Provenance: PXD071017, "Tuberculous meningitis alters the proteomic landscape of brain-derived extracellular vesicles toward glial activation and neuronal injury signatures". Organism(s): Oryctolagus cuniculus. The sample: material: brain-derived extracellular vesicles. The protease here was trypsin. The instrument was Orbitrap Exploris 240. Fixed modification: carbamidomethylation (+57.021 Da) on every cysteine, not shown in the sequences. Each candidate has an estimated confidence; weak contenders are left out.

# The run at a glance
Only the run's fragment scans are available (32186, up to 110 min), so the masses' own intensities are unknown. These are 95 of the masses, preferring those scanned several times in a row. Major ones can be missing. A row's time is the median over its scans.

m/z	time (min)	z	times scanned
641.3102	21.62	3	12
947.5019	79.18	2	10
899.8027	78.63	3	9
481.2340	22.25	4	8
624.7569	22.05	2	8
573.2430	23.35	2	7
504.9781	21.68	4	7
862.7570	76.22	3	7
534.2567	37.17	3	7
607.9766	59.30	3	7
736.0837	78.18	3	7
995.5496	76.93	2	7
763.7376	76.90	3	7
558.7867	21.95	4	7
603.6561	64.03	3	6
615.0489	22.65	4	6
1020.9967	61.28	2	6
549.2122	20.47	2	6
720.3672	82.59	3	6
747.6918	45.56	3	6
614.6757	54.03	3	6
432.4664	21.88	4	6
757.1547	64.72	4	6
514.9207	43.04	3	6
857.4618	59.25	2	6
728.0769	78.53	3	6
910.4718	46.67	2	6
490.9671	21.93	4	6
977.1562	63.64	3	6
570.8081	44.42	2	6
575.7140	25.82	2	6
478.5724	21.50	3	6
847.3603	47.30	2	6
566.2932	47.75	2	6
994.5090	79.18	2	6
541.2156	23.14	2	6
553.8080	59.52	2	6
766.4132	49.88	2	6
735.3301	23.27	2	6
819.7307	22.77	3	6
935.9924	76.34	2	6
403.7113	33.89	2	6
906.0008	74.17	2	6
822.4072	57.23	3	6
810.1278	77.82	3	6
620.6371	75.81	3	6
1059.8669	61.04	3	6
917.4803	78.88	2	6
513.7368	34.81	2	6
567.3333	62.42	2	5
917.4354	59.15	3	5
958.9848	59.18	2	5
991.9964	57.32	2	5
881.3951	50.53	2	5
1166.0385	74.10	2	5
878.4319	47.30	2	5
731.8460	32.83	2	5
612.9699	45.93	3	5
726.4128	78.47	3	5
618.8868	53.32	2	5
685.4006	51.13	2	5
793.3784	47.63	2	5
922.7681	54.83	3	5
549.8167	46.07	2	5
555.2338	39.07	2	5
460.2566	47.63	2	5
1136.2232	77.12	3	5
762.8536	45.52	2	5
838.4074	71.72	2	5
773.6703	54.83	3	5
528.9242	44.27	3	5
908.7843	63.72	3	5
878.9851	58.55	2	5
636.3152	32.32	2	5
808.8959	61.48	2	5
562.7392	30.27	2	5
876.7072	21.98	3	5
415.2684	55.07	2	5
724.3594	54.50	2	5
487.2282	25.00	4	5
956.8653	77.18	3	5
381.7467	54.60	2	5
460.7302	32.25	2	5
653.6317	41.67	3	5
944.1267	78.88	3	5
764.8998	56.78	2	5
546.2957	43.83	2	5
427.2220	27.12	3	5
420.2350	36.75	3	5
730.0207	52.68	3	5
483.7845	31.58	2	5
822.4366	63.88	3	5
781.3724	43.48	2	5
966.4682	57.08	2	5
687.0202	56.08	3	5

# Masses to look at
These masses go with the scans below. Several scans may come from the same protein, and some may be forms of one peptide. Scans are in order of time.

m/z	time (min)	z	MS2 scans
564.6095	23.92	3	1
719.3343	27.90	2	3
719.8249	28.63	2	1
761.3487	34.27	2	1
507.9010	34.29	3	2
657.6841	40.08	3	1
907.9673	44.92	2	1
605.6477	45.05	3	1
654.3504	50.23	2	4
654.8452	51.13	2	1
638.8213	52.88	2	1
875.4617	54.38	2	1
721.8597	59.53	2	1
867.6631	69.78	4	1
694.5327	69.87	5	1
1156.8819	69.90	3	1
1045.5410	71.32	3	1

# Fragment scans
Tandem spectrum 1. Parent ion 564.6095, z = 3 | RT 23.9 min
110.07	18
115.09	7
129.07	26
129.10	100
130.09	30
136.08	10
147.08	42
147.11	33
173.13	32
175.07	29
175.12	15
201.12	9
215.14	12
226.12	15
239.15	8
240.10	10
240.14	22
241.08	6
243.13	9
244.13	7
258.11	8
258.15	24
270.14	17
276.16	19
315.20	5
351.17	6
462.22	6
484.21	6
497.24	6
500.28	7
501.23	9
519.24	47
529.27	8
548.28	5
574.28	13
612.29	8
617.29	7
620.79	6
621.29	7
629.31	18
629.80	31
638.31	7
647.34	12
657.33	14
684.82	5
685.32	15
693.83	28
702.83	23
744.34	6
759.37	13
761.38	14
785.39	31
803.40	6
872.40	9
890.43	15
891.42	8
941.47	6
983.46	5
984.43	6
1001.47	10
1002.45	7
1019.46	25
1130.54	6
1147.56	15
Call: EQETEGLETRELEK at M+1
Match confidence: 35%
Lower-ranked matches: none found
Peak annotations: 129.10: y1-H2O; 147.11: y1; 130.09: y1-NH3; 258.15: y2-H2O; 276.16: y2; 240.10: b2-H2O; 529.27: y9-NH3++; 258.11: b2; 500.28: y4-H2O; 241.08: b2-NH3

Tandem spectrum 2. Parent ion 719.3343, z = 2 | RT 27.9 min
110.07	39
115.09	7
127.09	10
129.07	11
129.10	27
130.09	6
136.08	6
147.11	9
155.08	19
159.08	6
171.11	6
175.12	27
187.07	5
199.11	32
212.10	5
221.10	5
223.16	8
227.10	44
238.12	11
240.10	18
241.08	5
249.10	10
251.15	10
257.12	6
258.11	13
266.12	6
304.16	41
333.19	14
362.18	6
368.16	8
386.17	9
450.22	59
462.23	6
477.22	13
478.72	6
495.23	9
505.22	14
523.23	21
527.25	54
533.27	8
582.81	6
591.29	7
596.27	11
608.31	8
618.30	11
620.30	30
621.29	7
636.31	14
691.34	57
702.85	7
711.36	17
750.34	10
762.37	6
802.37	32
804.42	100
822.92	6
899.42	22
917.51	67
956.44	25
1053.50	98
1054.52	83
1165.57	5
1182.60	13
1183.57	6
Call: GTPEPGPPNATDER
Match confidence: 99%
Lower-ranked matches: none found
Peak annotations: 1053.50: y10; 450.22: y8++; 527.25: y10++; 304.16: y2; 802.37: y7; 175.12: y1; 956.44: y9; 899.42: y8; 238.12: b3-H2O; 596.27: PPNATD internal; 159.08: b2; 478.72: y9++

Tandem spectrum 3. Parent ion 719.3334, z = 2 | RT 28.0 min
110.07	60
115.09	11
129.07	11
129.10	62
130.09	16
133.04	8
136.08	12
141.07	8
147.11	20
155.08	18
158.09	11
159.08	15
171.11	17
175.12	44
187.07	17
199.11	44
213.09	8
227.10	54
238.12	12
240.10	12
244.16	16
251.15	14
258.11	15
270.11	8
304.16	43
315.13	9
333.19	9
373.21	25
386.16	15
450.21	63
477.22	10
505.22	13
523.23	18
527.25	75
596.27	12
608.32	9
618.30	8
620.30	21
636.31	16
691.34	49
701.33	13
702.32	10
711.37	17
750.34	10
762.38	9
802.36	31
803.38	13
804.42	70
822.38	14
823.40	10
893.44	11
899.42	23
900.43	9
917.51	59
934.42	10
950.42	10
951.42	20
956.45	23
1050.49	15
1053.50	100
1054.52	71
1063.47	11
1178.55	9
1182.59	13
The same precursor as scan 2 and at about the same time. Recurring here: scan 2's y1, y2, y7, y8, y8++, y9, y10 and y10++.
Call: GTPEPGPPNATDER
Match confidence: 99%
Lower-ranked matches: none found
Peak annotations: 1053.50: y10; 527.25: y10++; 450.21: y8++; 175.12: y1; 304.16: y2; 802.36: y7; 899.42: y8; 956.45: y9; 159.08: b2; 596.27: PPNATD internal; 238.12: b3-H2O; 158.09: y1-NH3; 141.07: b2-H2O

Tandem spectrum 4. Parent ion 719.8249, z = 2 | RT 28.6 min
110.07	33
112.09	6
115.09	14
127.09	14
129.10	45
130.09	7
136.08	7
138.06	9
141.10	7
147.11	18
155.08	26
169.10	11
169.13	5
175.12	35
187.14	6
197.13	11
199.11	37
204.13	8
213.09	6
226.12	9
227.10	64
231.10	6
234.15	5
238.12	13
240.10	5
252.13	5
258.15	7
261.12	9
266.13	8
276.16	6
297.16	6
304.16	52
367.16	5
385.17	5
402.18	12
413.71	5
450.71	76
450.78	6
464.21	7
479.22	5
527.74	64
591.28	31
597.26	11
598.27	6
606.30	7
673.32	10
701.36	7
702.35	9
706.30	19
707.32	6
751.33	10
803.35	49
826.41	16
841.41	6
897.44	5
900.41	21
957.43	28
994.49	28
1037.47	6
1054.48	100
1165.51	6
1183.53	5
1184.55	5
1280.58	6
Against scan 2, this peptide measures about 0.98 Da heavier. Shared peaks include scan 2's y1 and y2. Moved by the same mass, divided by the ion's charge: that scan's y7 to 803.35, y8 to 900.41, y8++ to 450.71, y9 to 957.43, y9++ to 479.22.
Call: GTPEPGPPN(deam)ATDER
Match confidence: 99%
Lower-ranked matches: none found
Peak annotations: 1054.48: y10; 450.71: y8++; 227.10: PE internal; 527.74: y10++; 304.16: y2; 803.35: y7; 199.11: TP internal; 175.12: y1; 591.28: y5; 957.43: y9; 155.08: PG internal; 900.41: y8; 706.30: y6; 127.09: PG-CO internal; 238.12: b3-H2O; 402.18: y7++; 597.26: PPN(deam)ATD internal; 464.21: b5-H2O; 112.09: imm R-NH3; 1280.58: y12; 213.09: PN(deam) internal; 1165.51: y11-H2O; 367.16: b4-H2O; 1183.53: y11; 479.22: y9++; 385.17: b4; 252.13: PGP internal

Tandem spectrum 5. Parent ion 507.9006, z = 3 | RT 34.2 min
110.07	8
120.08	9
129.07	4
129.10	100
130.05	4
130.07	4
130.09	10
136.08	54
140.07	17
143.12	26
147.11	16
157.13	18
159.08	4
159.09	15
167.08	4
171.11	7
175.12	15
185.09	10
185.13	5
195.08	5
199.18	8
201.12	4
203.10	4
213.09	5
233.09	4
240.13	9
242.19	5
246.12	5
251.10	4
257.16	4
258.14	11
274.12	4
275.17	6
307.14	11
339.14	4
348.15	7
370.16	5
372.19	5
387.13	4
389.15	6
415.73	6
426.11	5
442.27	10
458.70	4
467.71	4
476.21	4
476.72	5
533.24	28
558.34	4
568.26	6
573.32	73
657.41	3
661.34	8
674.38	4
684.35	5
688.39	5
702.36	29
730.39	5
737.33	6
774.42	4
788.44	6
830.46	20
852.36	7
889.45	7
Call: ETESWDIKPECK
Match confidence: 99%
Lower-ranked matches: none found
Peak annotations: 129.10: y1-H2O; 533.24: y4; 147.11: y1; 159.09: imm W; 307.14: y2; 130.09: y1-NH3; 661.34: y5; 889.45: y7; 213.09: b2-H2O; 774.42: y6; 203.10: a2

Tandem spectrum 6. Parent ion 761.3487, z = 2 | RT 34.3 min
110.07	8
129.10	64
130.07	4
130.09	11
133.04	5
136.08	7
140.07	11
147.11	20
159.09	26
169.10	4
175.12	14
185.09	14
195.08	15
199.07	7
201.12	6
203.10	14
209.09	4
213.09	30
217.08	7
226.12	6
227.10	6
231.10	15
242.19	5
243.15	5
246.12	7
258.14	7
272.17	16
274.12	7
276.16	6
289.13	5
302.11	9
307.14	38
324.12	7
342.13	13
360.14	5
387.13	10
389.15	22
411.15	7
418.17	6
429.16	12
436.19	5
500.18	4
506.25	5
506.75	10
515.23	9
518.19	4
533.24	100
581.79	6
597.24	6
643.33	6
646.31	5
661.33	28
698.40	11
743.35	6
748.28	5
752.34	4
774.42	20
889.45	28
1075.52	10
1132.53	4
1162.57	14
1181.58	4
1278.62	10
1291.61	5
Same neutral mass as scan 5, at another charge and at about the same time. Recurring here: that scan's y1, y2, y4, y5, y6 and y7.
Call: ETESWDIKPECK
Match confidence: 99%
Lower-ranked matches: none found
Peak annotations: 533.24: y4; 129.10: y1-H2O; 307.14: y2; 213.09: b2-H2O; 661.33: y5; 889.45: y7; 159.09: imm W; 389.15: SWD internal; 774.42: y6; 147.11: y1; 231.10: b2; 203.10: a2; 1162.57: y9; 342.13: b3-H2O; 429.16: b4-H2O; 130.09: y1-NH3; 1075.52: y8; 387.13: PEC internal; 515.23: y4-H2O; 302.11: WD internal; 199.07: ES-H2O internal; 274.12: SW internal; 217.08: ES internal; 246.12: SW-CO internal; 418.17: y3-H2O; 581.79: y9++; 643.33: y5-H2O; 227.10: PE internal; 133.04: imm C(cam); 436.19: y3; 1291.61: y10; 289.13: y2-H2O; 242.19: IK internal; 748.28: b6; 360.14: b3; 646.31: y10++; 209.09: PE-H2O internal; 518.19: ESWD internal; 752.34: p-H2O++

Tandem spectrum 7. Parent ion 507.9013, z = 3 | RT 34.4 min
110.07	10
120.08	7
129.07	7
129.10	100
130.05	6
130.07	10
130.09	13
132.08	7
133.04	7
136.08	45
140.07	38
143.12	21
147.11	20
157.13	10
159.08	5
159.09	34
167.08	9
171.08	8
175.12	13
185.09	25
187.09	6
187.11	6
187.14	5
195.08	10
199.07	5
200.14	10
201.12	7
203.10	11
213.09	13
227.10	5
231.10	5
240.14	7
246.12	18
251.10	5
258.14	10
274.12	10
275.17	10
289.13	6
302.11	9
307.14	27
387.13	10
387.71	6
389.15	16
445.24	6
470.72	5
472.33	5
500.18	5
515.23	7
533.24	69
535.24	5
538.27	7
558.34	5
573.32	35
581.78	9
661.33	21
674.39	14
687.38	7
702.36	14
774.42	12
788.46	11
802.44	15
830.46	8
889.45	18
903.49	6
The same neutral mass as scan 6, in a different charge state and at about the same time. Shared peaks include that scan's b2, y1, y2, y4, y5, y6, y7 and y9++.
Call: ETESWDIKPECK
Match confidence: 99%
Lower-ranked matches: none found
Peak annotations: 129.10: y1-H2O; 533.24: y4; 159.09: imm W; 307.14: y2; 661.33: y5; 147.11: y1; 889.45: y7; 389.15: SWD internal; 130.09: y1-NH3; 213.09: b2-H2O; 774.42: y6; 203.10: a2; 387.13: PEC internal; 581.78: y9++; 133.04: imm C(cam); 538.27: y8++; 515.23: y4-H2O; 289.13: y2-H2O; 387.71: y6++; 231.10: b2

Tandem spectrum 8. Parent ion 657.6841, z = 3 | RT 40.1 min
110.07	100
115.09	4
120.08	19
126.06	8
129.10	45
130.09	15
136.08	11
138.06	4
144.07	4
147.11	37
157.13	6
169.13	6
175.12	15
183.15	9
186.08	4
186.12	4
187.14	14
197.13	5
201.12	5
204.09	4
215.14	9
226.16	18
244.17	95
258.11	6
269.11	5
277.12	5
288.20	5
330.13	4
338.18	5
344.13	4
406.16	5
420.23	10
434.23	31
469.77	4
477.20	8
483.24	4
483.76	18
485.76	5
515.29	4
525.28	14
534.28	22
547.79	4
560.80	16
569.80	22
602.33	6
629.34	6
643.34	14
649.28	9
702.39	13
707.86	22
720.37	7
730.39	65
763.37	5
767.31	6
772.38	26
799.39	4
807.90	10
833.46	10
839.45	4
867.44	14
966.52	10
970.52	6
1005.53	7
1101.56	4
Call: RISASSQHVTAFEEAIPK
Match confidence: 99%
Lower-ranked matches: none found
Peak annotations: 110.07: imm H; 244.17: y2; 730.39: b7; 129.10: y1-H2O; 147.11: y1; 434.23: b8++; 772.38: b14++; 707.86: b13++; 569.80: b11++; 534.28: b10++; 120.08: imm F; 483.76: b9++; 226.16: y2-H2O; 560.80: b11-H2O++; 130.09: y1-NH3; 525.28: b10-H2O++; 643.34: b12++; 867.44: b8; 702.39: a7; 807.90: b15++; 966.52: b9; 477.20: AFEE internal; 1005.53: y9; 602.33: b6; 277.12: FE internal; 763.37: b14-H2O++; 201.12: IS internal; 338.18: HVT internal; 406.16: FEE internal; 330.13: EEA internal; 515.29: b5; 799.39: b15-NH3++; 839.45: a8

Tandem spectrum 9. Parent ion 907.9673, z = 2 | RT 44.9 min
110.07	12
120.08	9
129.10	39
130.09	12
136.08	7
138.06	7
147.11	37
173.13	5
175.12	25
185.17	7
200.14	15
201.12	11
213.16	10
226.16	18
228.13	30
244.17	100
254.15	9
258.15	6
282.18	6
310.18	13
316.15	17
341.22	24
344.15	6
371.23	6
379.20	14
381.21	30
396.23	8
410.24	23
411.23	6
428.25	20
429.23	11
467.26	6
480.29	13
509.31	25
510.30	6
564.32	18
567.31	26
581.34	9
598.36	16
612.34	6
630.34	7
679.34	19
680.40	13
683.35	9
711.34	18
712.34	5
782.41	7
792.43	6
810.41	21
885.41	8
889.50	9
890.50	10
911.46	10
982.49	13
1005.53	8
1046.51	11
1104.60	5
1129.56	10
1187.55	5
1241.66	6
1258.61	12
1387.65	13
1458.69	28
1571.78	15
Relative to scan 8, the neutral mass is about 156.11 Da lighter. Shared peaks include scan 8's y1, y2 and y9. Moved by the same mass: scan 8's b8 to 711.34 (b7 here), b9 to 810.41 (b8 here).
Call: ISASSQHVTAFEEAIPK
Match confidence: 99%
Lower-ranked matches: none found
Peak annotations: 244.17: y2; 129.10: y1-H2O; 147.11: y1; 1458.69: b14; 810.41: b8; 711.34: b7; 226.16: y2-H2O; 1571.78: b15; 1387.65: b13; 982.49: b10; 110.07: imm H; 130.09: y1-NH3; 1258.61: b12; 201.12: b2; 1129.56: b11; 911.46: b9; 254.15: b3-H2O; 120.08: imm F; 683.35: a7; 1005.53: y9; 782.41: a8; 1241.66: y11; 282.18: AIP internal; 173.13: a2; 1104.60: y10

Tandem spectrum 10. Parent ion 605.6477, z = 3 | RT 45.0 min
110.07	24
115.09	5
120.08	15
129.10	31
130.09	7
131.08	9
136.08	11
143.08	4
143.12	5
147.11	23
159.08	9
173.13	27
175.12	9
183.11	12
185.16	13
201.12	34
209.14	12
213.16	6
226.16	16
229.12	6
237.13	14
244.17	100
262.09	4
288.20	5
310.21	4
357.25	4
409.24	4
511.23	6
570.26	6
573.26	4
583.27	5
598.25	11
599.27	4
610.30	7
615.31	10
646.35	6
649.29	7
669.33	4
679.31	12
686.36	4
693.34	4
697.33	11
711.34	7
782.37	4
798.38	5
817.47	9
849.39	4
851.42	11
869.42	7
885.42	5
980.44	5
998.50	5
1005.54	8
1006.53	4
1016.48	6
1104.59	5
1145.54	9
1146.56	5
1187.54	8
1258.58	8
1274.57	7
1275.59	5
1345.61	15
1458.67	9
Same neutral mass as scan 9, in a different charge state and at about the same time. Shared peaks include scan 9's b2, b7, b12, b14, y1, y2, y9 and y10.
Call: ISASSQHVTAFEEAIPK
Match confidence: 99%
Lower-ranked matches: none found
Peak annotations: 244.17: y2; 201.12: b2; 129.10: y1-H2O; 173.13: a2; 110.07: imm H; 147.11: y1; 226.16: y2-H2O; 120.08: imm F; 237.13: HV internal; 209.14: HV-CO internal; 183.11: b2-H2O; 851.42: y16++; 159.08: SA internal; 131.08: SA-CO internal; 1458.67: b14; 1258.58: b12; 1005.54: y9; 130.09: y1-NH3; 711.34: b7; 1104.59: y10; 686.36: y6; 693.34: b7-H2O; 357.25: y3; 669.33: y6-NH3

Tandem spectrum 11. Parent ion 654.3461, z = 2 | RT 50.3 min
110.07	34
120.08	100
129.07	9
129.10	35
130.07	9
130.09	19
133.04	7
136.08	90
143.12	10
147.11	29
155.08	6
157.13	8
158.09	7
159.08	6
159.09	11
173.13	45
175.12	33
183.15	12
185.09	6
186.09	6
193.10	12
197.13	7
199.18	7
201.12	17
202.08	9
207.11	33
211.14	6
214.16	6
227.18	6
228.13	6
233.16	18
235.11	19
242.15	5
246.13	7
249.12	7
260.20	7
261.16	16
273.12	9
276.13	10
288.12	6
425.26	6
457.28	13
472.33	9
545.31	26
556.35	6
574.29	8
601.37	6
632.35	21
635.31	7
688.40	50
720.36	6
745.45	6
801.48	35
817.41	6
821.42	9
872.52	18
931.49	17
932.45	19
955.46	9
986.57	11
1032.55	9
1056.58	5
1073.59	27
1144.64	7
Call: YASNAISEALIR
Match confidence: 90%
Lower-ranked matches: none found
Peak annotations: 136.08: imm Y; 688.40: y6; 801.48: y7; 175.12: y1; 207.11: a2; 1073.59: y10; 235.11: b2; 872.52: y8; 986.57: y9; 472.33: y4; 273.12: ASN internal; 1144.64: y11; 158.09: y1-NH3; 601.37: y5; 288.12: SEA internal; 1056.58: y10-NH3

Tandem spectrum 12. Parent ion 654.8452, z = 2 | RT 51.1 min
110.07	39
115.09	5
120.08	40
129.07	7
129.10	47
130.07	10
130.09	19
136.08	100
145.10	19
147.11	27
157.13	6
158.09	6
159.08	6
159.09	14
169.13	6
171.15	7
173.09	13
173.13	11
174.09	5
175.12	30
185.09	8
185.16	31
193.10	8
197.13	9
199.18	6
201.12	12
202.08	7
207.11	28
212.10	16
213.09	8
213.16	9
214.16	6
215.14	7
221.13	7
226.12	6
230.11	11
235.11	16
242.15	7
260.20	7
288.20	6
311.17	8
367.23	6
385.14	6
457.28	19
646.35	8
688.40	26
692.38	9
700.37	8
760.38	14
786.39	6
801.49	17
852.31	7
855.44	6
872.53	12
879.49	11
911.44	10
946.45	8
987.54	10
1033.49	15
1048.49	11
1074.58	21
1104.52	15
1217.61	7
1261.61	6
Relative to scan 11, this peptide measures about 1.00 Da heavier. Recurring here: that scan's b2, y1, y6, y7 and y8. Shifted by that mass: scan 11's y9 to 987.54, y10 to 1074.58.
Call: YASN(deam)AISEALIR
Match confidence: 99%
Lower-ranked matches: none found
Peak annotations: 136.08: imm Y; 175.12: y1; 207.11: a2; 688.40: y6; 1074.58: y10; 801.49: y7; 235.11: b2; 872.53: y8; 987.54: y9; 158.09: y1-NH3; 288.20: y2

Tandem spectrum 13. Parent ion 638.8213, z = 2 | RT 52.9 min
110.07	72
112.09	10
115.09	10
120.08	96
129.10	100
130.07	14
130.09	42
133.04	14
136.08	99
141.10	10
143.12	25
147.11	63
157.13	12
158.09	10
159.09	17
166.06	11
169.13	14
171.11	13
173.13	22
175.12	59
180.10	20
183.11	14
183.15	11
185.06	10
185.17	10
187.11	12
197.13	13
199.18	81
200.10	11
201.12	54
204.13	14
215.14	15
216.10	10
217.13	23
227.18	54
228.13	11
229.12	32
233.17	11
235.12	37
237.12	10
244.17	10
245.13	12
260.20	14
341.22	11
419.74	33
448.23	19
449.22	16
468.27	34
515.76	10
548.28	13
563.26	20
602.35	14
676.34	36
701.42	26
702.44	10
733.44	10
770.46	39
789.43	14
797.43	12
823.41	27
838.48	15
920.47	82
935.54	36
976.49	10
Call: LDQPFIDCIR
Match confidence: 99%
Lower-ranked matches: none found
Peak annotations: 120.08: imm F; 920.47: y7; 175.12: y1; 201.12: a2; 676.34: y5; 229.12: b2; 823.41: y6; 563.26: y4; 448.23: y3; 133.04: imm C(cam); 158.09: y1-NH3; 515.76: y8-H2O++; 112.09: imm R-NH3
Looks chimeric with: LILPHVDVQLK/2 at m/z 637.89, with 147.11: y1; 227.18: b2; 260.20: y2; 602.35: y5; 701.42: y6; 838.48: y7; 935.54: y8

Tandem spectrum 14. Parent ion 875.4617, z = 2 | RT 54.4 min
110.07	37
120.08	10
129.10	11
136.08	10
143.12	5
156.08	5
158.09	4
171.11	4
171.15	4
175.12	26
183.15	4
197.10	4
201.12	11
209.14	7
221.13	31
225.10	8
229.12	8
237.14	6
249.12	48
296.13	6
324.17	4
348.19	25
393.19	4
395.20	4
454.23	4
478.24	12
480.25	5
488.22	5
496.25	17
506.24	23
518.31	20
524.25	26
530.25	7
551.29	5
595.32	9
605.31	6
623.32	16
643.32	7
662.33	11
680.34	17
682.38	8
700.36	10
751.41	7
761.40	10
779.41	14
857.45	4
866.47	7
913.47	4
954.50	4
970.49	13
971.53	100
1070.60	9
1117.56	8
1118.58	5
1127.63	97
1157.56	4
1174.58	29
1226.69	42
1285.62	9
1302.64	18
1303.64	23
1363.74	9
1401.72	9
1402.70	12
Call: EVASHVGVPLQDLMVR
Match confidence: 90%
Lower-ranked matches: none found
Peak annotations: 971.53: y8; 1127.63: y10; 1226.69: y11; 110.07: imm H; 524.25: b5; 175.12: y1; 506.24: b5-H2O; 518.31: y4; 680.34: b7; 496.25: a5; 623.32: b6; 779.41: b8; 662.33: b7-H2O; 201.12: a2; 761.40: y6; 1070.60: y9; 595.32: a6; 1363.74: y12; 225.10: SH internal; 682.38: y12++; 229.12: b2; 866.47: p-H2O++; 751.41: a8; 209.14: HV-CO internal; 237.14: HV internal; 296.13: ASH internal; 605.31: b6-H2O; 143.12: VA-CO internal; 454.23: PLQD internal; 395.20: VASH internal; 197.10: SH-CO internal; 954.50: y8-NH3; 158.09: y1-NH3; 171.11: VA internal; 324.17: SHV internal; 857.45: y7-NH3

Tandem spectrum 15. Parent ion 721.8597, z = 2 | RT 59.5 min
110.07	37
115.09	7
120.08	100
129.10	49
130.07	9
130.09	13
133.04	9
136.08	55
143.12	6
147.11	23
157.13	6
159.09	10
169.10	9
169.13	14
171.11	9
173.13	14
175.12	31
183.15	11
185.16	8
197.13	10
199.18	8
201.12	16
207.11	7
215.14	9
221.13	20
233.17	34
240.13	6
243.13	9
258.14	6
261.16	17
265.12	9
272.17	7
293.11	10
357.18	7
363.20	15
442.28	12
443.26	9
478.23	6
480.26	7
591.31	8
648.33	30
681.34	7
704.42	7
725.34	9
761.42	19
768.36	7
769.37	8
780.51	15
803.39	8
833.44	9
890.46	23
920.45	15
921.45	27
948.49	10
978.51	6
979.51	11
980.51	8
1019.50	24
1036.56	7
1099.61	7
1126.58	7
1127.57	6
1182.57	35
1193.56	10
Call: FLYEELGLDSTR
Match confidence: 99%
Lower-ranked matches: none found
Peak annotations: 120.08: imm F; 136.08: imm Y; 1182.57: y10; 233.17: a2; 175.12: y1; 648.33: y6; 1019.50: y9; 890.46: y8; 761.42: y7; 261.16: b2; 363.20: y3; 293.11: YE internal; 171.11: LG internal; 215.14: EL-CO internal; 243.13: EL internal; 265.12: YE-CO internal; 591.31: y5; 478.23: y4; 143.12: LG-CO internal

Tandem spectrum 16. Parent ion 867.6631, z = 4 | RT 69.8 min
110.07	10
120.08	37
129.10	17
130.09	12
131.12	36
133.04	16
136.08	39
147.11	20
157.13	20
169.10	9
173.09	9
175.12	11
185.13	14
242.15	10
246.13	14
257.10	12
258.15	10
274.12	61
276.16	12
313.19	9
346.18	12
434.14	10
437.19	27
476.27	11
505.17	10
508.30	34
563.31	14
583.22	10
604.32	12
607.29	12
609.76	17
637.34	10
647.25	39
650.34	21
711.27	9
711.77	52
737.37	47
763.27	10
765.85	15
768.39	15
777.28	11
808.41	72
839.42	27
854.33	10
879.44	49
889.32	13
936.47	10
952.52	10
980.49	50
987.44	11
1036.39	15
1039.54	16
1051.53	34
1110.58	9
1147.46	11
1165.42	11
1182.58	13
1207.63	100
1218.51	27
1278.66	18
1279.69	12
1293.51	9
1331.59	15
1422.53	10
Call: LDNLHSCFCALQALIDSCAAPASLAMEPHVR
Match confidence: 99%
Lower-ranked matches: none found
Peak annotations: 1207.63: y11; 120.08: imm F; 508.30: y4; 839.42: y7; 1218.51: b10; 1278.66: y12; 609.76: b10++; 133.04: imm C(cam); 1039.54: y9; 1331.59: b11; 768.39: y6; 765.85: b13++; 604.32: y11++; 1147.46: b9; 987.44: b8; 175.12: y1; 952.52: y8; 110.07: imm H; 434.14: DSCA internal; 637.34: y5; 1110.58: y10; 313.19: ALQ internal

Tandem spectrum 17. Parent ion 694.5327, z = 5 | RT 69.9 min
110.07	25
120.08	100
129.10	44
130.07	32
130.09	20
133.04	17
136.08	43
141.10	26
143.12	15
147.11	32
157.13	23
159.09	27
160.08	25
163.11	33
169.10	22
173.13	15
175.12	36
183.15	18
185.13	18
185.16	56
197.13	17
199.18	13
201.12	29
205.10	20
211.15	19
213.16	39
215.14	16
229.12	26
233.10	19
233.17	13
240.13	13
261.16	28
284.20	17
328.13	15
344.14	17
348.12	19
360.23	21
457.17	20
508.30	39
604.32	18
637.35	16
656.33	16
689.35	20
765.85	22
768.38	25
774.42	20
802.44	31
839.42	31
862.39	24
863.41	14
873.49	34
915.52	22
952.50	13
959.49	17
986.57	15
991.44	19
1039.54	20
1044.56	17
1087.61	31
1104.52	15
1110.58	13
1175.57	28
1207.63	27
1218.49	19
Call: LDNLHSCFCALQALIDSCAAPASLAMEPHVR at M+1
Match confidence: 90%
Lower-ranked matches: none found
Peak annotations: 120.08: imm F; 508.30: y4; 175.12: y1; 839.42: y7; 201.12: a2; 1207.63: y11; 229.12: b2; 110.07: imm H; 768.38: y6; 765.85: b13++; 1039.54: y9; 1218.49: b10; 604.32: y11++; 133.04: imm C(cam); 952.50: y8; 240.13: AAP internal; 1110.58: y10

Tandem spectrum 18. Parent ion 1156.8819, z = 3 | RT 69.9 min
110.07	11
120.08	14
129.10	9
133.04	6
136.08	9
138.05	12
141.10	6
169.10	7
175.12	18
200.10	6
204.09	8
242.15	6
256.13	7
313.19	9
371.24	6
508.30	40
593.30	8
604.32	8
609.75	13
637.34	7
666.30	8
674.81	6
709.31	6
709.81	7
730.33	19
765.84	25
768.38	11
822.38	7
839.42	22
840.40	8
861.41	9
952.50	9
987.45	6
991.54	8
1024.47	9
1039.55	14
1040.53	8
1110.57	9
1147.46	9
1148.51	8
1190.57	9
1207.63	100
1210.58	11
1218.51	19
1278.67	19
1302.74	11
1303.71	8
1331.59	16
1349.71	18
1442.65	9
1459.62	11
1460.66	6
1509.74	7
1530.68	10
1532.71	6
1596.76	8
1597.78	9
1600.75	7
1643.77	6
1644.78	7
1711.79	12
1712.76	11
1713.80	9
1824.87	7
Call: LDNLHSCFCALQALIDSCAAPASLAMEPHVR at M+1
Match confidence: 99%
Lower-ranked matches: none found
Peak annotations: 1207.63: y11; 508.30: y4; 765.84: b13++; 839.42: y7; 1278.67: y12; 1218.51: b10; 730.33: b12++; 175.12: y1; 1349.71: y13; 1331.59: b11; 1039.55: y9; 120.08: imm F; 609.75: b10++; 1711.79: y16; 768.38: y6; 110.07: imm H; 1530.68: b13; 1147.46: b9; 313.19: ALQ internal; 1110.57: y10; 1597.78: y15 M+1; 952.50: y8; 604.32: y11++; 1596.76: y15; 593.30: b5; 666.30: b11++; 637.34: y5; 169.10: AP internal; 1824.87: y17; 256.13: PAS internal; 1509.74: y14; 822.38: b14++; 1644.78: b14 M+1; 242.15: LQ internal; 141.10: AP-CO internal; 133.04: imm C(cam); 1643.77: b14; 987.45: b8; 200.10: QA internal

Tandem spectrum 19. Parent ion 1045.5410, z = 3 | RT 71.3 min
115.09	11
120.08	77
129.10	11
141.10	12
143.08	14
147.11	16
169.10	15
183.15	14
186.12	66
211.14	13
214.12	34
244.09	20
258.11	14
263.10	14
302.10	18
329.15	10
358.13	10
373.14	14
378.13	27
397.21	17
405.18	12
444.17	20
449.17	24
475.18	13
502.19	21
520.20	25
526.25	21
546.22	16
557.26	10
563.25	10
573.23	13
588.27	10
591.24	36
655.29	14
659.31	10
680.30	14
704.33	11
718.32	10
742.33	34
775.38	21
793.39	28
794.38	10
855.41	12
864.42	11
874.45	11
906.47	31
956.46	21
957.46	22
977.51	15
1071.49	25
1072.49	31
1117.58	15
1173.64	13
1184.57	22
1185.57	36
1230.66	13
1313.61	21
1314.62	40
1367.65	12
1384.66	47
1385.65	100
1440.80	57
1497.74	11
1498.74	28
Call: NVNENFAPNTETHLIPILATAVQEELEK
Match confidence: 90%
Lower-ranked matches: none found
Peak annotations: 120.08: imm F; 186.12: a2; 1440.80: y13; 214.12: b2; 775.38: y6; 147.11: y1; 1117.58: y10; 680.30: PNTETH internal; 1173.64: y21++; 1230.66: y11; 874.45: y7; 129.10: y1-H2O; 358.13: NEN internal; 718.32: b6
Looks chimeric with: AAFDDAIAELDTLSEESYK/2 at m/z 1044.49, with 143.08: b2; 397.21: y3; 405.18: b4; 520.20: b5; 526.25: y4; 591.24: b6; 655.29: y5; 704.33: b7; 742.33: y6; 855.41: y7; 956.46: y8; 1071.49: y9; 1184.57: y10; 1313.61: y11; 1384.66: y12; 1497.74: y13

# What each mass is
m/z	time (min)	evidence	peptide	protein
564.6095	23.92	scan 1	EQETEGLETRELEK at M+1 (only a guess)	-
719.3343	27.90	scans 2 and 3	GTPEPGPPNATDER	DNPEP
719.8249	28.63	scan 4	GTPEPGPPN(deam)ATDER	DNPEP
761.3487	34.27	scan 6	ETESWDIKPECK	DNPEP
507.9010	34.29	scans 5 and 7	ETESWDIKPECK	DNPEP
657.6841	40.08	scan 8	RISASSQHVTAFEEAIPK	DNPEP
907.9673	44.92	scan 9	ISASSQHVTAFEEAIPK	DNPEP
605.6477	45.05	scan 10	ISASSQHVTAFEEAIPK	DNPEP
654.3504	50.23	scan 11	YASNAISEALIR	DNPEP
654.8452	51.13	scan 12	YASN(deam)AISEALIR	DNPEP
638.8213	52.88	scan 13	LDQPFIDCIR	PREPL
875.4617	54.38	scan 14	EVASHVGVPLQDLMVR	DNPEP
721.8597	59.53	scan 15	FLYEELGLDSTR	PREPL
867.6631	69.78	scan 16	LDNLHSCFCALQALIDSCAAPASLAMEPHVR	DNPEP
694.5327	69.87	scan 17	LDNLHSCFCALQALIDSCAAPASLAMEPHVR at M+1	DNPEP
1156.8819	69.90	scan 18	LDNLHSCFCALQALIDSCAAPASLAMEPHVR at M+1	DNPEP
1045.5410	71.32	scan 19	NVNENFAPNTETHLIPILATAVQEELEK	DNPEP

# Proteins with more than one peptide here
- Scans 2, 3, 4, 5, 6, 7, 8, 9, 10, 11, 12, 14, 16, 17, 18 and 19: 8 peptides of Aspartyl aminopeptidase (DNPEP, G1T3E6). These scans cover residues 55-66, 177-218, 266-296, 325-342 and 384-411 of its 478 residues.
- Scans 13 and 15: 2 peptides of Prolyl endopeptidase (PREPL, G1SP01). These scans cover residues 153-162 and 705-716 of its 727 residues.